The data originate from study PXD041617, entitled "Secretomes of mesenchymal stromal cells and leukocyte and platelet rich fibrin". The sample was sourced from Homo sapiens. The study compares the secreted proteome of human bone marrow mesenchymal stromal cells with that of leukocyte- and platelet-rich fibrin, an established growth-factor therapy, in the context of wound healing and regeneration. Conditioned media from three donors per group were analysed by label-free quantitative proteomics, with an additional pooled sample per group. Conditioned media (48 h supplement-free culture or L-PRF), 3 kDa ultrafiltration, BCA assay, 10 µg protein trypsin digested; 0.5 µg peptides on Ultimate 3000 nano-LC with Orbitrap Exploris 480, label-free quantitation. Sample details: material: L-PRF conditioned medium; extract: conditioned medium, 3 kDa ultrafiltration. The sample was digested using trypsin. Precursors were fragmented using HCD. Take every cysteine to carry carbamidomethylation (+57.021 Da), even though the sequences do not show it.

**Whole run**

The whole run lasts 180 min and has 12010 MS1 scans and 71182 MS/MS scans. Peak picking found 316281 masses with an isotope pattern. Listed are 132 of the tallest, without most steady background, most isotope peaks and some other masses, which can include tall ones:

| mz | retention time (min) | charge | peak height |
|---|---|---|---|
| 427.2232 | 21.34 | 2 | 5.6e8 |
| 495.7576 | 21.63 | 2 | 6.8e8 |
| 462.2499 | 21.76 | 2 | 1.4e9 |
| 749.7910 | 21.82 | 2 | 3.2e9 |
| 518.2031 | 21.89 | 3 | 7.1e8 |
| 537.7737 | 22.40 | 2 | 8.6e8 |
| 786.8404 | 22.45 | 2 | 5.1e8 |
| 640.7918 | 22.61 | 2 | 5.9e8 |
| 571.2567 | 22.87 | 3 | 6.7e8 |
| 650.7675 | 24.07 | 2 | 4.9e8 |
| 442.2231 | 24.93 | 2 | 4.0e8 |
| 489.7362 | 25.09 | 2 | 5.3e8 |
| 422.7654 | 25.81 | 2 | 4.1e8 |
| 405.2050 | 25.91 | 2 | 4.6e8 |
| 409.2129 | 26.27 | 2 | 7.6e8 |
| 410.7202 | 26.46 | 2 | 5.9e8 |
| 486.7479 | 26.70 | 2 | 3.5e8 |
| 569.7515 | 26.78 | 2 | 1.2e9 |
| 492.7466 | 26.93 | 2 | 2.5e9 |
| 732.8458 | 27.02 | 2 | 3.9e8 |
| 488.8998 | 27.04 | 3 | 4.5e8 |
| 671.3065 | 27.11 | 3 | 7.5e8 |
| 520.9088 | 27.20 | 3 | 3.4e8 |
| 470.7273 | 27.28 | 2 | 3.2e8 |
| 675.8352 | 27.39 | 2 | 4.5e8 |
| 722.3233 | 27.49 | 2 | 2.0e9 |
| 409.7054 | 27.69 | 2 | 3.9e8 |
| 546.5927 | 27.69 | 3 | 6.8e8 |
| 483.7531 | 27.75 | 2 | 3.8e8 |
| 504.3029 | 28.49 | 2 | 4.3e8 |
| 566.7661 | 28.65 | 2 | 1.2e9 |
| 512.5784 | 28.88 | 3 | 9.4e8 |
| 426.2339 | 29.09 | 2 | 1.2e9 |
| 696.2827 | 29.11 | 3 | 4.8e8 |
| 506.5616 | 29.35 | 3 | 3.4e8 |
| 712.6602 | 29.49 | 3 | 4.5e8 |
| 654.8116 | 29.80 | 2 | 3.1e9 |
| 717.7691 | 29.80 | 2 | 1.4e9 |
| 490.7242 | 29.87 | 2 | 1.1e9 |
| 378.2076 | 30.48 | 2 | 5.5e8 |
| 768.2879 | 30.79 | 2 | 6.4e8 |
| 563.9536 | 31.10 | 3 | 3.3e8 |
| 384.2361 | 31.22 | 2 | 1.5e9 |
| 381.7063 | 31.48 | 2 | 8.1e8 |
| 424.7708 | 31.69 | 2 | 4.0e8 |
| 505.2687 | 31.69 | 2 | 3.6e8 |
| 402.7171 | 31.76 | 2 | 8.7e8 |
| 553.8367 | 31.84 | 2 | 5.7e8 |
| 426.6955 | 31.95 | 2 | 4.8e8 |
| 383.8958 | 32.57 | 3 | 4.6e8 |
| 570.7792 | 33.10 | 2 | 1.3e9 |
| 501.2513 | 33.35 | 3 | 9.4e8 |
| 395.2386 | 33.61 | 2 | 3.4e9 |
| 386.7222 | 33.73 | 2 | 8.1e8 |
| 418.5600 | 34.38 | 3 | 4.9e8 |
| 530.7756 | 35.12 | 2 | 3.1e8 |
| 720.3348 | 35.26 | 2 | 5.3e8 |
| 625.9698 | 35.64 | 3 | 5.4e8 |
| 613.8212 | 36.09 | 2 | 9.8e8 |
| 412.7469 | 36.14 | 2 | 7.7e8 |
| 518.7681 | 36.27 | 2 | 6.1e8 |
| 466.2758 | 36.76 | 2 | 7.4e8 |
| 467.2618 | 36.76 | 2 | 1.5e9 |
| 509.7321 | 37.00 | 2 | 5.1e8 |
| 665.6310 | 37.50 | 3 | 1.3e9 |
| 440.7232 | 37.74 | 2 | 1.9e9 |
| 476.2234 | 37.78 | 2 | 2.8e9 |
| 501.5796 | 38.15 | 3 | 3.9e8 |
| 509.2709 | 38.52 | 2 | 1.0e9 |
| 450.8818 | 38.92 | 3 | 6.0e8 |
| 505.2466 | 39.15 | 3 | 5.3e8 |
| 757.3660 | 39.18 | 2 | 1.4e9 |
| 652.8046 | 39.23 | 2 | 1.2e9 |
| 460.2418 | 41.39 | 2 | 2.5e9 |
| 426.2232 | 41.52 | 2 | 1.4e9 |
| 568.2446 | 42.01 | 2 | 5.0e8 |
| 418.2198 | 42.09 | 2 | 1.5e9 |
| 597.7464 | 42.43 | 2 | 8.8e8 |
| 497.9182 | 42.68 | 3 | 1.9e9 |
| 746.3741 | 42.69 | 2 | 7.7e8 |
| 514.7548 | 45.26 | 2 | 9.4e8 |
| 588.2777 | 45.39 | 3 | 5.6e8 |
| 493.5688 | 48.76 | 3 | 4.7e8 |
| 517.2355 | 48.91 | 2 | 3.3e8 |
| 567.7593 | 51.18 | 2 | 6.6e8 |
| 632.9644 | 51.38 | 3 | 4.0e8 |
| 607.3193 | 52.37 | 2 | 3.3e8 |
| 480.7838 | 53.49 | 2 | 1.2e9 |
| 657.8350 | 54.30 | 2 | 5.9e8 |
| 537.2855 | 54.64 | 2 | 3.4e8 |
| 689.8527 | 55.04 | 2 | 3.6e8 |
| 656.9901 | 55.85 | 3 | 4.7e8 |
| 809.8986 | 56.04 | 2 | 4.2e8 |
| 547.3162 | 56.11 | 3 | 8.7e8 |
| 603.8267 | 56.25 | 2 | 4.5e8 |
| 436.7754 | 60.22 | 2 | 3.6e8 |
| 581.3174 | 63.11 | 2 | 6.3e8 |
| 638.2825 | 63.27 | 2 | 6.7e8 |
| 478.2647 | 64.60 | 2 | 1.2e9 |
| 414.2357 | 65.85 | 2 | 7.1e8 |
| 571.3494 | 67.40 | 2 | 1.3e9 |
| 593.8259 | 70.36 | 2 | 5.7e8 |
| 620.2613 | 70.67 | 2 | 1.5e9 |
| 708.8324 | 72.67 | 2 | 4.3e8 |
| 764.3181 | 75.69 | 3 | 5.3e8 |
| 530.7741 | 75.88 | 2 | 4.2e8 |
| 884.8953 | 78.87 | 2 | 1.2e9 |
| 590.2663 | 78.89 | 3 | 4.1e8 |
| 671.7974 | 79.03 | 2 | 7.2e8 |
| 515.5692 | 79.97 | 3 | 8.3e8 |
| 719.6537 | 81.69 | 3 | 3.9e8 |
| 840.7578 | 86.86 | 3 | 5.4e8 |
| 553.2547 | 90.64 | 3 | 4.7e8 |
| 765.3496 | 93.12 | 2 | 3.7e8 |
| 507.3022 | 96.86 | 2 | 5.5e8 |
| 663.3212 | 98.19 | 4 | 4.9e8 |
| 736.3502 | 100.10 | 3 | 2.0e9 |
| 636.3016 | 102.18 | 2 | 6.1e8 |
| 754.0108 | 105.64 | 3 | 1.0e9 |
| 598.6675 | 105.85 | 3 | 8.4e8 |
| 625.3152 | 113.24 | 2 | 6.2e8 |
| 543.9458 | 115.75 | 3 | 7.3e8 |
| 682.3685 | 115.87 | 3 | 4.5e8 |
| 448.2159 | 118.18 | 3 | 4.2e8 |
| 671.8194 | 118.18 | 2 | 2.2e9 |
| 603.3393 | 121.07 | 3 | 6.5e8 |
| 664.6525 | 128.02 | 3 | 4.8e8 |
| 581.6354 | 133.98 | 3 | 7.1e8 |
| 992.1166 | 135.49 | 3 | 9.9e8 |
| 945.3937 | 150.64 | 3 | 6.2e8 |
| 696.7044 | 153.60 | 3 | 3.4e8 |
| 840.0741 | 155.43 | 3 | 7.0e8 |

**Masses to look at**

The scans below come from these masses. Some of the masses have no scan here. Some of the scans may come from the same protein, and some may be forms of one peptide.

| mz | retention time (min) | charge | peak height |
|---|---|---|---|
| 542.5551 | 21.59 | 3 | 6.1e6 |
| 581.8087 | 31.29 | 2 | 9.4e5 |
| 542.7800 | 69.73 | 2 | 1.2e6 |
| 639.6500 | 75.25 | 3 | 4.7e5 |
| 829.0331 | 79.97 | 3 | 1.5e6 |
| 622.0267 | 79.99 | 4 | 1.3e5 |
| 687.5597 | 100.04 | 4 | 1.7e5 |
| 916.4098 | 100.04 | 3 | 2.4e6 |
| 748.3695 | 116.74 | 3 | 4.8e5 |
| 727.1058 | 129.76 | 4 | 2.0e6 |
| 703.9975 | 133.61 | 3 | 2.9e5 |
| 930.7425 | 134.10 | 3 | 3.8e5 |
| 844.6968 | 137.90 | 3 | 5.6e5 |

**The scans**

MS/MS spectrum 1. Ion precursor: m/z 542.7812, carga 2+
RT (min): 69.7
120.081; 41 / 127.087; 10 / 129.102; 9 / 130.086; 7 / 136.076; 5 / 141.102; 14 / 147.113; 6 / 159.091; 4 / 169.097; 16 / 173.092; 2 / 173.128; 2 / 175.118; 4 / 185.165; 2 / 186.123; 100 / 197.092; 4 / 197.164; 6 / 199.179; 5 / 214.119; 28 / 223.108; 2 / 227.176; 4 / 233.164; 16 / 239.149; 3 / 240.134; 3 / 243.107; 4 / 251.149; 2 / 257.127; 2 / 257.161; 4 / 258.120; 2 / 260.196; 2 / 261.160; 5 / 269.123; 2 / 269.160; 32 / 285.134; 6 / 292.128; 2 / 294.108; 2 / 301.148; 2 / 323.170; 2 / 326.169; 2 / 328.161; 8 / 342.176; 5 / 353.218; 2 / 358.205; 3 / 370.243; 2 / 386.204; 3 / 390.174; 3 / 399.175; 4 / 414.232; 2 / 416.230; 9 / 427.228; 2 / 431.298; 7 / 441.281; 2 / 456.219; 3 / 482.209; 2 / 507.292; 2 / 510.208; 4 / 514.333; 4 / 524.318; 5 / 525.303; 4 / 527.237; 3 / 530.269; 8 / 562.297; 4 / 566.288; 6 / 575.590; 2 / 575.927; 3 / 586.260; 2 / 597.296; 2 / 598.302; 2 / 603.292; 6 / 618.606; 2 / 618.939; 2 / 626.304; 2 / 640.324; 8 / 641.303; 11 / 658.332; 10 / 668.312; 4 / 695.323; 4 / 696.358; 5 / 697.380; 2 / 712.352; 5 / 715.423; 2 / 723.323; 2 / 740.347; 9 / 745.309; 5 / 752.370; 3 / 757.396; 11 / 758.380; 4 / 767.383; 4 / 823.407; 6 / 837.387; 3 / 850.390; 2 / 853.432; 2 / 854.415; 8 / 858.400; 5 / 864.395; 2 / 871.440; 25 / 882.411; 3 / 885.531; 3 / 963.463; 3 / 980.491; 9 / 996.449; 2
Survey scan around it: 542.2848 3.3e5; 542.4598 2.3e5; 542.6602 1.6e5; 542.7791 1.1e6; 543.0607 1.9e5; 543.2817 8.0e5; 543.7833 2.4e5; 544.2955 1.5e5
Candidate peptides:
1. NVNVQNFHI (confidence 0.99)
Ion assignments:
Imm-F	120.08
a2	186.12
b2-17	197.09
b2	214.12
QN internal	243.11
y2-18	251.15
y4-17^2	257.13
y2	269.16
FH internal	285.13
b3	328.16
NVQ internal	342.18
QNF internal	390.17
NFH internal	399.18
y3	416.23
b4	427.23
NVQN internal	456.22
QNFH internal	527.24
y4	530.27
y5-17	641.30
y5	658.33
y6	757.40
y7-17	854.42
y7	871.44

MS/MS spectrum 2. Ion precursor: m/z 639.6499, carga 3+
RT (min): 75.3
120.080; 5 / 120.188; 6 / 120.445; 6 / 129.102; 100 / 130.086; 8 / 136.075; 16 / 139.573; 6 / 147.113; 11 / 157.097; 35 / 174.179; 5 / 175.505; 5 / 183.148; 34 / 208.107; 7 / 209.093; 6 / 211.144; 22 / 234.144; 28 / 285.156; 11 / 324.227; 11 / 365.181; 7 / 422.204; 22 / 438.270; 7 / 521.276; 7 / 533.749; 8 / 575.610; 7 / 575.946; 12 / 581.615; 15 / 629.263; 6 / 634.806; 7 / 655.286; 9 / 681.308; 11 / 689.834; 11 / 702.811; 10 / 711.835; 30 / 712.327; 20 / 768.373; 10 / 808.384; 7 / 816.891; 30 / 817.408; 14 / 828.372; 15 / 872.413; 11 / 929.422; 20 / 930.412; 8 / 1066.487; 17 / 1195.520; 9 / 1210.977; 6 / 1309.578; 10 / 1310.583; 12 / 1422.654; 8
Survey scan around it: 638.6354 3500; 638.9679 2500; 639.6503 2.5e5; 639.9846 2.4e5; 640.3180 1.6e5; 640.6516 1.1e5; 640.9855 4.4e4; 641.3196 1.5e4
Candidate peptides:
1. GVQPILNEHTFCVGMSK (confidence 0.99)
Ion assignments:
Imm-F	120.08
a2	129.10
y1-17	130.09
y1	147.11
b2	157.10
PI-28 internal	183.15
PI internal	211.14
y2	234.14
b3	285.16
PIL internal	324.23
y3	365.18
y4	422.20
VQPI internal	438.27
y5	521.28
y9^2	533.75
y11^2	655.29
y6	681.31
b12-18^2	689.83
y12-18^2	702.81
y12^2	711.84
y13^2	768.37
y14-17^2	808.38
y14^2	816.89
y7	828.37
y15-17^2	872.41
y8	929.42
y9	1066.49
y10	1195.52
y11	1309.58
y11+i	1310.58
y12	1422.65

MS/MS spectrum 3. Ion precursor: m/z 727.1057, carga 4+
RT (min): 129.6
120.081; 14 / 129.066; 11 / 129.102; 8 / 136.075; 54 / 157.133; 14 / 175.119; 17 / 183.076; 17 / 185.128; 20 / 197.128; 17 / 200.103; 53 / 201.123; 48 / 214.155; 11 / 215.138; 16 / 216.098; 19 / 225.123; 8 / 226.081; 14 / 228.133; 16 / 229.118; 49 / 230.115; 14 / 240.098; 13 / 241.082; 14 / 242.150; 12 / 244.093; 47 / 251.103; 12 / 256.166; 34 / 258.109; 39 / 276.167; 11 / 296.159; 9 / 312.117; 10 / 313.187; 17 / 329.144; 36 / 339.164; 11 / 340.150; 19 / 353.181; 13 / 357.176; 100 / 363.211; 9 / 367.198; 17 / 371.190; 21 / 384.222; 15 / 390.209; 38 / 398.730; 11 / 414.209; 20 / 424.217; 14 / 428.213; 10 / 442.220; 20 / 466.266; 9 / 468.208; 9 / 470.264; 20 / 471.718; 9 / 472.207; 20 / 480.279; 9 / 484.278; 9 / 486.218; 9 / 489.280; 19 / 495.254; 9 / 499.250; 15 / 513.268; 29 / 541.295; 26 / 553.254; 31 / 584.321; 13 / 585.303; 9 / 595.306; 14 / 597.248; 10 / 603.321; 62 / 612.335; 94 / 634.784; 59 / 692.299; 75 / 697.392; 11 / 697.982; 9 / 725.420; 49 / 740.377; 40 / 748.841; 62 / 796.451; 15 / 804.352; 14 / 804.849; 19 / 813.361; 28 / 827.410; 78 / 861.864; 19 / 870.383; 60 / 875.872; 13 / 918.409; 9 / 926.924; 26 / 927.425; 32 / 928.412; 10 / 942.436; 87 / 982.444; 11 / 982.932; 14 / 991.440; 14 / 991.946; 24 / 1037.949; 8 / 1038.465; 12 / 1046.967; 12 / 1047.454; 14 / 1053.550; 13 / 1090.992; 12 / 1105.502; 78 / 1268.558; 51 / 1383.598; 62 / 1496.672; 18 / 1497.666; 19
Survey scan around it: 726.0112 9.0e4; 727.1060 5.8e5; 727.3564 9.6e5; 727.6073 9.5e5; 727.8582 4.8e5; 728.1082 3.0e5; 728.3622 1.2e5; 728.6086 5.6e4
Candidate peptides:
1. VEQIAAIAQELNELDYYDSHNVNTR (confidence 0.99)
Ion assignments:
Imm-Y	136.08
IA-28 internal	157.13
y1	175.12
IA internal	185.13
AQ internal	200.10
a2	201.12
QI-28 internal	214.16
NT internal	216.10
NE-18 internal	226.08
LN internal	228.13
b2	229.12
EQ-28 internal	230.12
EQ-18 internal	240.10
QI internal	242.15
NE internal	244.09
IAA internal	256.17
EQ internal	258.11
y2	276.17
QIA internal	313.19
AQE internal	329.14
b3-18	339.16
b3-17	340.15
EQI-18 internal	353.18
b3	357.18
EQI internal	371.19
QIAA internal	384.22
y3	390.21
y7^2	414.21
b4	470.26
y8^2	471.72
ELNE internal	486.22
y4	489.28
b5	541.30
y9^2	553.25
y5-18	585.30
b6-17	595.31
y5	603.32
b6	612.34
y10^2	634.78
y11^2	692.30
b7	725.42
y6	740.38
y12^2	748.84
b8	796.45
y13-18^2	804.35
y13-17^2	804.85
y13^2	813.36
y7	827.41
y14-17^2	861.86
y14^2	870.38
y15-17^2	918.41
y15^2	926.92
y15^2+i	927.43
y8	942.44
y16-18^2	982.44
y16-17^2	982.93
y16^2	991.44
y16^2+i	991.95
y17-17^2	1046.97
b10	1053.55
y18^2	1090.99
y9	1105.50
y10	1268.56
y11	1383.60
y12	1496.67
y12+i	1497.67

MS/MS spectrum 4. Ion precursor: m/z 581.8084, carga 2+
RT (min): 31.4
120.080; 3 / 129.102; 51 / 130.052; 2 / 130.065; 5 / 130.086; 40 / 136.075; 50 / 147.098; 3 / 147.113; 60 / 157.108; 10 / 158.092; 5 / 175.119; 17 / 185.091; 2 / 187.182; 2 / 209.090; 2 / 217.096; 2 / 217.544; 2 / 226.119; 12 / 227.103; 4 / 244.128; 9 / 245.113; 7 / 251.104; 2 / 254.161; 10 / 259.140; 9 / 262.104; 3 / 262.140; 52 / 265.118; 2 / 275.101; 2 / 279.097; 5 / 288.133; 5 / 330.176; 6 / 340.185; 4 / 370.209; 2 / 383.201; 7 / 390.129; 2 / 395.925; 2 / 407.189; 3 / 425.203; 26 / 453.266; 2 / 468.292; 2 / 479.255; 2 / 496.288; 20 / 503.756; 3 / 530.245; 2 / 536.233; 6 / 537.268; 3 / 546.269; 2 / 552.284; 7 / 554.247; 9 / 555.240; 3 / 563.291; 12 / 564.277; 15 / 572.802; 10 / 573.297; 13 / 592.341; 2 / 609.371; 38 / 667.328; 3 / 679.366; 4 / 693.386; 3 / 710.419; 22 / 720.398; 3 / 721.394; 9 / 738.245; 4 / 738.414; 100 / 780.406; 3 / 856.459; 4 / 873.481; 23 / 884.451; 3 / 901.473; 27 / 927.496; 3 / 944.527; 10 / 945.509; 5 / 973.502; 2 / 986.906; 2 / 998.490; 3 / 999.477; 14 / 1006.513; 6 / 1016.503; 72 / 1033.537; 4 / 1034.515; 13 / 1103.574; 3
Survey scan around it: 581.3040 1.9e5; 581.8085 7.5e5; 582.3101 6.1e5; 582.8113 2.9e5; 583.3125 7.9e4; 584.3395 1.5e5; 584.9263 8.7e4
Candidate peptides:
1. RPELIEYDK (confidence 0.99)
Ion assignments:
y1-18	129.10
y1-17	130.09
Imm-Y	136.08
y1	147.11
PE-18 internal	209.09
PE internal	227.10
y2-18	244.13
y2-17	245.11
YD-28 internal	251.10
b2	254.16
y2	262.14
YD internal	279.10
PEL internal	340.19
b3	383.20
y3-18	407.19
y3	425.20
a4	468.29
b4	496.29
y8^2	503.76
y4-18	536.23
y4	554.25
parent-18^2	572.80
parent-17^2	573.30
b5-17	592.34
b5	609.37
y5	667.33
a6	710.42
b6-18	720.40
b6-17	721.39
b6	738.41
y6	780.41
a7	873.48
b7-17	884.45
b7	901.47
b8-18	998.49
b8-17	999.48
y8	1006.51
b8	1016.50

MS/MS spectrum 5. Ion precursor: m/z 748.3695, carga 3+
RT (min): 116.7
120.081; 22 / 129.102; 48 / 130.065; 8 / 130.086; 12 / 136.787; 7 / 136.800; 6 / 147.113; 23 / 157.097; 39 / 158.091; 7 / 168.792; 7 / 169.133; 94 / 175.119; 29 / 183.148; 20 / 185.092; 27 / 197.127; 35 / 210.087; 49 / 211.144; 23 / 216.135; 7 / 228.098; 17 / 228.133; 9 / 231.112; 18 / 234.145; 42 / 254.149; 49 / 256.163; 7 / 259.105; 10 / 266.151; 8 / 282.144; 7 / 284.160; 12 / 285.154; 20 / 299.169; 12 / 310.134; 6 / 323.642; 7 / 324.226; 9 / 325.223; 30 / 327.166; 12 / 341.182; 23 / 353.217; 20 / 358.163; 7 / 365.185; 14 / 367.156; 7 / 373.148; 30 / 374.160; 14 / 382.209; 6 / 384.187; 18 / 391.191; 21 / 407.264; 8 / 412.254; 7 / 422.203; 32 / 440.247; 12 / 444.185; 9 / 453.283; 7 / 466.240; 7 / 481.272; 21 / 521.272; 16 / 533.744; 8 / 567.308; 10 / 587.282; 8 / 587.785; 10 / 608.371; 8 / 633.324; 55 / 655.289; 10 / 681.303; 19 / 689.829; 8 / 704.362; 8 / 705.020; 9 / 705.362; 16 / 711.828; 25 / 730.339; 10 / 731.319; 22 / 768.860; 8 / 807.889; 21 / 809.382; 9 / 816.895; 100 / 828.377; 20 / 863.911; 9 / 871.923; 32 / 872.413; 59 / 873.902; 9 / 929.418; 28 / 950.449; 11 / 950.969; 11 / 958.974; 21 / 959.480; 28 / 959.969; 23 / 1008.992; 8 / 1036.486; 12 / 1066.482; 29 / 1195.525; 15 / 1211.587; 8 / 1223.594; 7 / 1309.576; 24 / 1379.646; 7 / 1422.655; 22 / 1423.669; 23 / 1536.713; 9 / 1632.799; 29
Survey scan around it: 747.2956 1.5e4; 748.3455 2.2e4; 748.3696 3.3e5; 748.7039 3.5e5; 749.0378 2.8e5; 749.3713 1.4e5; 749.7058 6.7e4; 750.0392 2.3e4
Relative to scan 2, the neutral mass is about 326.16 Da heavier. The peaks in common include scan 2's y9, y9^2, y10, y11, y11^2, y12, y12^2 and y14^2.
Candidate peptides:
1. (+43.01)-SPVGVQPILNEHTFCVGMSK (confidence 0.90)
Ion assignments:
Imm-F	120.08
y1-18	129.10
y1-17	130.09
y1	147.11
VG internal	157.10
PV-28 internal	169.13
PI-28 internal	183.15
PV internal	197.13
b2-18	210.09
PI internal	211.14
y2-18	216.14
b2	228.10
VQ internal	228.13
y2	234.15
PVG internal	254.15
VGV internal	256.16
GVQ internal	285.15
a3	299.17
PIL internal	324.23
b3	327.17
PVGV internal	353.22
y3	365.19
GVQP internal	382.21
b4	384.19
y4	422.20
y5	521.27
y9^2	533.74
y11^2	655.29
y6	681.30
y19^3	705.02
y12^2	711.83
y14-18^2	807.89
y14^2	816.90
y7	828.38
y15-18^2	871.92
y15-17^2	872.41
y8	929.42
y17-17^2	950.45
y17^2	958.97
y17^2+i	959.48
y9	1066.48
y10	1195.53
y11	1309.58
y12	1422.66
y12+i	1423.67
y14	1632.80

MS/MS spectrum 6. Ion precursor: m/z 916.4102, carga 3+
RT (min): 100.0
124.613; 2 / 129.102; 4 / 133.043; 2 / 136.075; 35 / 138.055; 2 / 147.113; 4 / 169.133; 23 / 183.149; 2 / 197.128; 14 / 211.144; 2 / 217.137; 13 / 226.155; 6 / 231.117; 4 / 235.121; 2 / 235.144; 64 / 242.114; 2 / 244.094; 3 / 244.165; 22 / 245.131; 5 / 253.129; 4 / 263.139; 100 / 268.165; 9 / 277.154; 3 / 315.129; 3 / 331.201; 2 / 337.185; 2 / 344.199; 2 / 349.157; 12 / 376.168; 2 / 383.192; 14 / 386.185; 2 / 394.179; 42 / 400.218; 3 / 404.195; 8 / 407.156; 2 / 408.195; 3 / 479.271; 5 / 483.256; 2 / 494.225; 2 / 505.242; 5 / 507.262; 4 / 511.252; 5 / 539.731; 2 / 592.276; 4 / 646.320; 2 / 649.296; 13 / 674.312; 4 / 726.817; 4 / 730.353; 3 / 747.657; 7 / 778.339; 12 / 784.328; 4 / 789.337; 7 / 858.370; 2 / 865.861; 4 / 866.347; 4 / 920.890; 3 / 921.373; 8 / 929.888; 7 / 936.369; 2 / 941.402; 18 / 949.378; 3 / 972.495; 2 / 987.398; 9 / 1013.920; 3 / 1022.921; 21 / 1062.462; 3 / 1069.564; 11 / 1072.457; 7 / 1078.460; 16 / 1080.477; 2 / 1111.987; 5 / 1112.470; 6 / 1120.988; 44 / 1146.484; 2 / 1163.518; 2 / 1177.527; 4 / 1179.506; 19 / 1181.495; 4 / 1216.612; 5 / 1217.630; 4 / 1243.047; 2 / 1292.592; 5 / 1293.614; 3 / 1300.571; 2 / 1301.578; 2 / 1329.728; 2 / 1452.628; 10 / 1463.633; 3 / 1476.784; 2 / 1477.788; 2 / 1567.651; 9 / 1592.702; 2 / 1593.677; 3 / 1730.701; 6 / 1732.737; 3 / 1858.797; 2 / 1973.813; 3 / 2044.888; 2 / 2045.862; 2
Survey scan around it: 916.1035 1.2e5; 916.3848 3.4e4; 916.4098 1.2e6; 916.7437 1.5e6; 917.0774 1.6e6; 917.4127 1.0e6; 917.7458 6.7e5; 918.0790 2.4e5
Candidate peptides:
1. YVMLPVADQYDCITHYEGSTCPK (confidence 0.99)
Ion assignments:
y1-18	129.10
Imm-C(cam)	133.04
Imm-Y	136.08
y1	147.11
PV-28 internal	169.13
LP-28 internal	183.15
PV internal	197.13
LP internal	211.14
y2-18	226.16
VM internal	231.12
a2	235.14
DQ internal	244.09
y2	244.17
b2-18	245.13
y4^2	253.13
b2	263.14
PVA internal	268.17
ADQ internal	315.13
VML internal	344.20
b3-18	376.17
PVAD internal	383.19
y3-18	386.19
b3	394.18
y3	404.20
DQY internal	407.16
a4	479.27
y4	505.24
b4	507.26
PVADQ internal	511.25
y9^2	539.73
y5	592.28
y6	649.30
PVADQY internal	674.31
y12^2	726.82
y7	778.34
y13^2	784.33
y14^2	865.86
y15-18^2	920.89
y15-17^2	921.37
y15^2	929.89
y8	941.40
y16^2	987.40
y17-18^2	1013.92
y17^2	1022.92
y18^2	1072.46
y9	1078.46
y19-18^2	1111.99
y19-17^2	1112.47
y19^2	1120.99
b20-18^2	1163.52
y20^2	1177.53
y10	1179.51
y21^2	1243.05
y11	1292.59
y12	1452.63
y13	1567.65
y14	1730.70
y16	1973.81

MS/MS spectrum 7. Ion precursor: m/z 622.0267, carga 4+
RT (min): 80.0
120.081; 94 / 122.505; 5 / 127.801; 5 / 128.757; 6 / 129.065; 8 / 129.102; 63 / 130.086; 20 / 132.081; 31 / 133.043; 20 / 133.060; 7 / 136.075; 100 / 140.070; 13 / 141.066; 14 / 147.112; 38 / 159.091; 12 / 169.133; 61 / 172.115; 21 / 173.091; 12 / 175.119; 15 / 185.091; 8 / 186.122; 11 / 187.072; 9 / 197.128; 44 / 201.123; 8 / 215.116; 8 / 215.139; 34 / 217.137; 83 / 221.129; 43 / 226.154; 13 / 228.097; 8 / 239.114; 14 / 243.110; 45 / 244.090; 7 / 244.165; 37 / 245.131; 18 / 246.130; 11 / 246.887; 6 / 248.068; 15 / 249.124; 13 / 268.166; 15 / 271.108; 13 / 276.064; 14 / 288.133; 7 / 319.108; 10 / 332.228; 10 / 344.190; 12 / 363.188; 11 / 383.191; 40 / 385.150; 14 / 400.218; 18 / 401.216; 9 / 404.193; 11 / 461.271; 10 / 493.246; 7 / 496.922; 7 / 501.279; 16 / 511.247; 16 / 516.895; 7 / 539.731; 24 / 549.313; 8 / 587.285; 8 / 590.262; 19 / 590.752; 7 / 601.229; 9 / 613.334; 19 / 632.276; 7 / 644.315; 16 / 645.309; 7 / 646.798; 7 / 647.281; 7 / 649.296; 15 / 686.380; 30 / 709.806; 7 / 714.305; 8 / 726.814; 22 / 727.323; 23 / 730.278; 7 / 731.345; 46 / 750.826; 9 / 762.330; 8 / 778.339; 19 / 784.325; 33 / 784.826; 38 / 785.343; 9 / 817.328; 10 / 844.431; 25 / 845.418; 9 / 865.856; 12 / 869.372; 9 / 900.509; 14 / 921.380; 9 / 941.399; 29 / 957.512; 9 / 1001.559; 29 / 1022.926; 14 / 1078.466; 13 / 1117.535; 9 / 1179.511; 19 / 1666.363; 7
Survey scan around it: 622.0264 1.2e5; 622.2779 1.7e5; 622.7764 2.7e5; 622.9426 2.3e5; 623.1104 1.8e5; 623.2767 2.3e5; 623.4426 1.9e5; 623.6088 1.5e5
Compared with scan 6, the neutral mass is about 262.13 Da lighter. Recurring here: that scan's y8, y9, y9^2, y10, y12^2, y13^2, y14^2 and y17^2. Moved by the same mass: that scan's b4 to 245.13 (b2 here).
Candidate peptides:
1. MLPVADQYDCITHYEGSTCPK (confidence 0.99)
Ion assignments:
y1-18	129.10
y1-17	130.09
Imm-C(cam)	133.04
Imm-Y	136.08
y1	147.11
a2	217.14
y2-18	226.15
y2	244.17
b2	245.13
PVA internal	268.17
PVAD internal	383.19
y3	404.19
PVADQ internal	511.25
y9^2	539.73
y10^2	590.26
y6-17	632.28
y11^2	646.80
y6	649.30
y12^2	726.81
y7	778.34
y13^2	784.33
y13^2+i	784.83
y20^3	785.34
y14^2	865.86
y15-17^2	921.38
y8	941.40
y17^2	1022.93
y9	1078.47
y10	1179.51

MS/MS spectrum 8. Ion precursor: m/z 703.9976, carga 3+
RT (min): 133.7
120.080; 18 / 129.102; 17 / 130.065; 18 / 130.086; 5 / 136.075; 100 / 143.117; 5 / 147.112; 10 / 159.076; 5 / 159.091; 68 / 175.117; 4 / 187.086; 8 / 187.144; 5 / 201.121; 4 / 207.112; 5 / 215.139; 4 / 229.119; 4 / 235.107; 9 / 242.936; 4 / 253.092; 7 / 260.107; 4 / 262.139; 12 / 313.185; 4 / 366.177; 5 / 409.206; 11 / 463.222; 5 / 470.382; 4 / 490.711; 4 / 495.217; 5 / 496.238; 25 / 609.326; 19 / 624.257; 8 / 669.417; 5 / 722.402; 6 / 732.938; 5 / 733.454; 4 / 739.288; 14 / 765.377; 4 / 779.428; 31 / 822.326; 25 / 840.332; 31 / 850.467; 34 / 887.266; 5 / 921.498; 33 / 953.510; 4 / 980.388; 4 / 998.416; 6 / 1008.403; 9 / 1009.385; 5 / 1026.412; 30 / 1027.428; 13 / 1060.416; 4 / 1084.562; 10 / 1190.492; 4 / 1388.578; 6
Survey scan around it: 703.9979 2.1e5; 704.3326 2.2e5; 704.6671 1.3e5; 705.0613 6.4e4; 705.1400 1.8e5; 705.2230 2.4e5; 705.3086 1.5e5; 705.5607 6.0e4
Candidate peptides:
1. HDLEEDTWYAAGILSFDK (confidence 0.99)
Ion assignments:
Imm-F	120.08
y1-18	129.10
y1-17	130.09
Imm-Y	136.08
y1	147.11
Imm-W	159.09
LS internal	201.12
YA-28 internal	207.11
DL internal	229.12
YA internal	235.11
b2	253.09
y2	262.14
AAGI internal	313.19
b3	366.18
y3	409.21
b4	495.22
y4	496.24
y5	609.33
b5	624.26
y6	722.40
b6	739.29
y7	779.43
b7-18	822.33
b7	840.33
y8	850.47
y9	921.50
a8	998.42
b8-18	1008.40
b8	1026.41
y10	1084.56
b12	1388.58

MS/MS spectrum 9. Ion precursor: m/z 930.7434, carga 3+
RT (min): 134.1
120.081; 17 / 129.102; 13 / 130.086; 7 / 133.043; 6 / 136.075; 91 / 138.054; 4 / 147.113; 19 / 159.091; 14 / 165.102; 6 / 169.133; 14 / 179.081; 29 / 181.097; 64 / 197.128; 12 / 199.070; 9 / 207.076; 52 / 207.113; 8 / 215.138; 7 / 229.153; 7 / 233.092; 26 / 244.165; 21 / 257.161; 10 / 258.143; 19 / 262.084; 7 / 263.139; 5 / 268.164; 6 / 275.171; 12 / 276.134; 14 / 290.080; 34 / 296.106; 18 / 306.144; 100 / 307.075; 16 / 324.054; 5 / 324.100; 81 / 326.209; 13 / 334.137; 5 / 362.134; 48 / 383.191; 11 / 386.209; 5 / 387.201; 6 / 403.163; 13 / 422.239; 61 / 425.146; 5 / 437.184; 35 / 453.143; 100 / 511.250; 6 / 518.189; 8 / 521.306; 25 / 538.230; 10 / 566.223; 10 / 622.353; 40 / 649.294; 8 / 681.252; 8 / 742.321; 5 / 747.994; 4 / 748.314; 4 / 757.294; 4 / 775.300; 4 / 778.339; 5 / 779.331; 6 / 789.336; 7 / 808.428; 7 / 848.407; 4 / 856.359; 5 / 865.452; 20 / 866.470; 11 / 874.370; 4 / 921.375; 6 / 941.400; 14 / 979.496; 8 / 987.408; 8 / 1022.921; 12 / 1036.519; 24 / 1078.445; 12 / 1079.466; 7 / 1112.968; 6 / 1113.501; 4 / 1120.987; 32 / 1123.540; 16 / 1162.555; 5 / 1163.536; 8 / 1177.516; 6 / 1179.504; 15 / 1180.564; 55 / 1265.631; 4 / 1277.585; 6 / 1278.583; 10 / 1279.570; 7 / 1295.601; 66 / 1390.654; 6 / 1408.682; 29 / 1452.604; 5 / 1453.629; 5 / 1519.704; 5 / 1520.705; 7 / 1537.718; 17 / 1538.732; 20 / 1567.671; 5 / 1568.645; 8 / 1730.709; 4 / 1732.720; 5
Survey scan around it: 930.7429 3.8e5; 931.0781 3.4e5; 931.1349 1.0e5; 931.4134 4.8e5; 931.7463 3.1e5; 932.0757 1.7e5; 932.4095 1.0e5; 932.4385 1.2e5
Against scan 6, this peptide measures about 43.00 Da heavier. Recurring here: scan 6's y7, y8, y10, y14, y16^2, y17^2, y19^2 and y20^2. Shifted by that mass: that scan's b2 to 306.14, b3 to 437.18.
Candidate peptides:
1. (+43.01)-YVMLPVADQYDCITHYEGSTCPK (confidence 0.90)
Ion assignments:
y1-18	129.10
y1-17	130.09
Imm-C(cam)	133.04
Imm-Y	136.08
y1	147.11
a1	179.08
b1	207.08
y2	244.17
PVA internal	268.16
b2	306.14
PVAD internal	383.19
b3	437.18
PVADQ internal	511.25
y6	649.29
y7	778.34
y15-17^2	921.38
y8	941.40
y16^2	987.41
y17^2	1022.92
y19^2	1120.99
y20^2	1177.52
y10	1179.50
y14	1730.71

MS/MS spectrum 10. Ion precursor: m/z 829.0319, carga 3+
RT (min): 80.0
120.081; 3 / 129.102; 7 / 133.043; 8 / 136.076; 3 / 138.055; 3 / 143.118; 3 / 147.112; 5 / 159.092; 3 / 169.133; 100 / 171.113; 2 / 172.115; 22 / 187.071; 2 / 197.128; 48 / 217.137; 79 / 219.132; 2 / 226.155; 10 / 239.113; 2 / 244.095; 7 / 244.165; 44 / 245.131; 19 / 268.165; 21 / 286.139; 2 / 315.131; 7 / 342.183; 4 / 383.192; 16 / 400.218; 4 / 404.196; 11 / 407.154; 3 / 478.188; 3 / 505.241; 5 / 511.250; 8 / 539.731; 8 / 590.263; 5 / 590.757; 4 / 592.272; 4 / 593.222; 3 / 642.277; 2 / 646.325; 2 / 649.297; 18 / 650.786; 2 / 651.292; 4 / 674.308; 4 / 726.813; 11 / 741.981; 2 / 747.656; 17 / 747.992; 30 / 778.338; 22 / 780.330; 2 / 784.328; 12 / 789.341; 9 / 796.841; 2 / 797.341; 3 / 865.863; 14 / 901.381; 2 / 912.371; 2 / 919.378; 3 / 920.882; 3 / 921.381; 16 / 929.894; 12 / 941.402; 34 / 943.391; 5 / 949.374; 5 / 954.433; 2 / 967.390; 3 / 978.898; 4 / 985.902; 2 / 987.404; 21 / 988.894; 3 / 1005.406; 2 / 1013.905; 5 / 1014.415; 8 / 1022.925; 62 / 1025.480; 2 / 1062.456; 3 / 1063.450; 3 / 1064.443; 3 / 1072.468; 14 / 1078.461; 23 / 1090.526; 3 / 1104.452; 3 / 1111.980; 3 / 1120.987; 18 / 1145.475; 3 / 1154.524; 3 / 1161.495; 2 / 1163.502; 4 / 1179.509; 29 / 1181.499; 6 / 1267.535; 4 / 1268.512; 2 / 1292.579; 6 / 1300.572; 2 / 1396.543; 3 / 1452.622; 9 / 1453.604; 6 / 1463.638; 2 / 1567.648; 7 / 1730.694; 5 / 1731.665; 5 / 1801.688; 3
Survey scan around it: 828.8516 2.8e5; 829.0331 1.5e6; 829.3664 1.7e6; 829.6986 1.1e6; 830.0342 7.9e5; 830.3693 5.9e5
The same neutral mass as scan 7, at another charge and at about the same time. The peaks in common include scan 7's y9, y9^2, y10, y10^2, y12^2, y13^2, y14^2 and y17^2.
Candidate peptides:
1. MLPVADQYDCITHYEGSTCPK (confidence 0.99)
Ion assignments:
y1-18	129.10
Imm-C(cam)	133.04
Imm-Y	136.08
VA-28 internal	143.12
y1	147.11
PV-28 internal	169.13
VA internal	171.11
AD internal	187.07
PV internal	197.13
a2	217.14
y2-18	226.16
TH internal	239.11
DQ internal	244.10
y2	244.17
b2	245.13
PVA internal	268.17
VAD internal	286.14
ADQ internal	315.13
b3	342.18
PVAD internal	383.19
y3	404.20
DQY internal	407.15
y4	505.24
PVADQ internal	511.25
y9^2	539.73
y10^2	590.26
y5	592.27
y6	649.30
PVADQY internal	674.31
y12^2	726.81
y19^3	747.66
y19^3+i	747.99
y7	778.34
y13^2	784.33
y14^2	865.86
y15-18^2	920.88
y15-17^2	921.38
y15^2	929.89
y8	941.40
y16-17^2	978.90
y16^2	987.40
y17-18^2	1013.91
y17-17^2	1014.42
y17^2	1022.93
y18-18^2	1063.45
y18^2	1072.47
y9	1078.46
y19-18^2	1111.98
y19^2	1120.99
y10-18	1161.50
y10	1179.51
y11	1292.58
y12	1452.62
y13	1567.65
y14	1730.69

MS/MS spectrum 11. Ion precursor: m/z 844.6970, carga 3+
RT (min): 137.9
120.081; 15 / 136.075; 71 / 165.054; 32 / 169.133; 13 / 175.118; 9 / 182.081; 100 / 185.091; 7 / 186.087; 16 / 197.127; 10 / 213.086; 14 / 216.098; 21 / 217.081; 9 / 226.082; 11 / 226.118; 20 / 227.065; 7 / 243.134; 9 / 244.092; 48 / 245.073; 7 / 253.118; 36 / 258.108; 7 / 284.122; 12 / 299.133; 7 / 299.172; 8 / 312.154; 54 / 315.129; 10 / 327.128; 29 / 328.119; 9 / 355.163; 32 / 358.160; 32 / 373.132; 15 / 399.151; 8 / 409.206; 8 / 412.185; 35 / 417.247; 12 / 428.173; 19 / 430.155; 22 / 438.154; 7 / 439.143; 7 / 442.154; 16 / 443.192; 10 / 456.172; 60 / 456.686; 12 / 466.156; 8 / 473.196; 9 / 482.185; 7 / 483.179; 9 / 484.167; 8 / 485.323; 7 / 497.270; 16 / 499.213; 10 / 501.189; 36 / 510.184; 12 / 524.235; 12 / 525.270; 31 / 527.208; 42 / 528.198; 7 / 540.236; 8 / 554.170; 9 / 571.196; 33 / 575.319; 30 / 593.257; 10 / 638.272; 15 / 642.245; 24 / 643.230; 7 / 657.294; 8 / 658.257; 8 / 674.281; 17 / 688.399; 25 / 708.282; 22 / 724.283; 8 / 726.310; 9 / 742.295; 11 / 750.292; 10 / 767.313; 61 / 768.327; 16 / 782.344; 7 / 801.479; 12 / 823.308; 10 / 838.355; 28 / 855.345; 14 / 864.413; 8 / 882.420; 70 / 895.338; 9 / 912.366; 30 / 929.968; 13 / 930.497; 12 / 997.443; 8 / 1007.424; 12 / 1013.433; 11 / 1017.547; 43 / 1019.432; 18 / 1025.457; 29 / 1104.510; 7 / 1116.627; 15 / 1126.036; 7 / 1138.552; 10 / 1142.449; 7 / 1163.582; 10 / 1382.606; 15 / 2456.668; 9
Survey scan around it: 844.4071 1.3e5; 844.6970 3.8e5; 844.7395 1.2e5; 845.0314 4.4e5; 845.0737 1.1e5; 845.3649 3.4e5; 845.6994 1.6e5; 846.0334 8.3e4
Candidate peptides:
1. NEEGAPQEGILEDMPVDPDNEAY (confidence 0.99)
Ion assignments:
Imm-Y	136.08
y1	182.08
a2	216.10
b2-18	226.08
GAP internal	226.12
b2-17	227.07
b2	244.09
y2	253.12
EGA internal	258.11
PVD internal	312.15
QEG internal	315.13
PDN internal	327.13
PQE internal	355.16
LED internal	358.16
b3	373.13
PVDP internal	409.21
PQEG internal	412.19
b4	430.16
DPDN internal	442.15
DMPV internal	443.19
PDNE internal	456.17
a5	473.20
b5-18	483.18
b5-17	484.17
b5	501.19
PVDPD internal	524.24
PQEGI internal	525.27
PDNEA internal	527.21
y6	708.28
b7	726.31
y7	823.31
b8	855.35
b9-17	895.34
b9	912.37
y9	1019.43
b10	1025.46
b13	1382.61

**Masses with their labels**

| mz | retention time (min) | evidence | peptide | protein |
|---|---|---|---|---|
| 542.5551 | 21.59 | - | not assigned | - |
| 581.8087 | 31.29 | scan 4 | RPELIEYDK | ACTN4 |
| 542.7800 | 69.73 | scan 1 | NVNVQNFHI | ACTN4 |
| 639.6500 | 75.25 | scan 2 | GVQPILNEHTFCVGMSK | HPR |
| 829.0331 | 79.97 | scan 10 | MLPVADQYDCITHYEGSTCPK | HPR |
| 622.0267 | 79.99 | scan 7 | MLPVADQYDCITHYEGSTCPK | HPR |
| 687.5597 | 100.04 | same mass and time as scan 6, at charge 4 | YVMLPVADQYDCITHYEGSTCPK | HPR |
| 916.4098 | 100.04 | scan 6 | YVMLPVADQYDCITHYEGSTCPK | HPR |
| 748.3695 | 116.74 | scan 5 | (+43.01)-SPVGVQPILNEHTFCVGMSK | HPR |
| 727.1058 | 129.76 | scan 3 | VEQIAAIAQELNELDYYDSHNVNTR | ACTN4 |
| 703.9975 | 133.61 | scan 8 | HDLEEDTWYAAGILSFDK | HPR |
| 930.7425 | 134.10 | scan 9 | (+43.01)-YVMLPVADQYDCITHYEGSTCPK | HPR |
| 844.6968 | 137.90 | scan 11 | NEEGAPQEGILEDMPVDPDNEAY | SNCA |

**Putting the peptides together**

- Scans 1, 3 and 4: 3 peptides of Alpha-actinin-4 (ACTN4, O43707). These scans cover residues 182-190, 206-214 and 470-494 of its 911 residues.
- Scans 2, 5, 6, 7, 8, 9 and 10: 5 peptides of Haptoglobin-related protein (HPR, P00739). These scans cover residues 240-262, 268-287 and 304-321 of its 348 residues.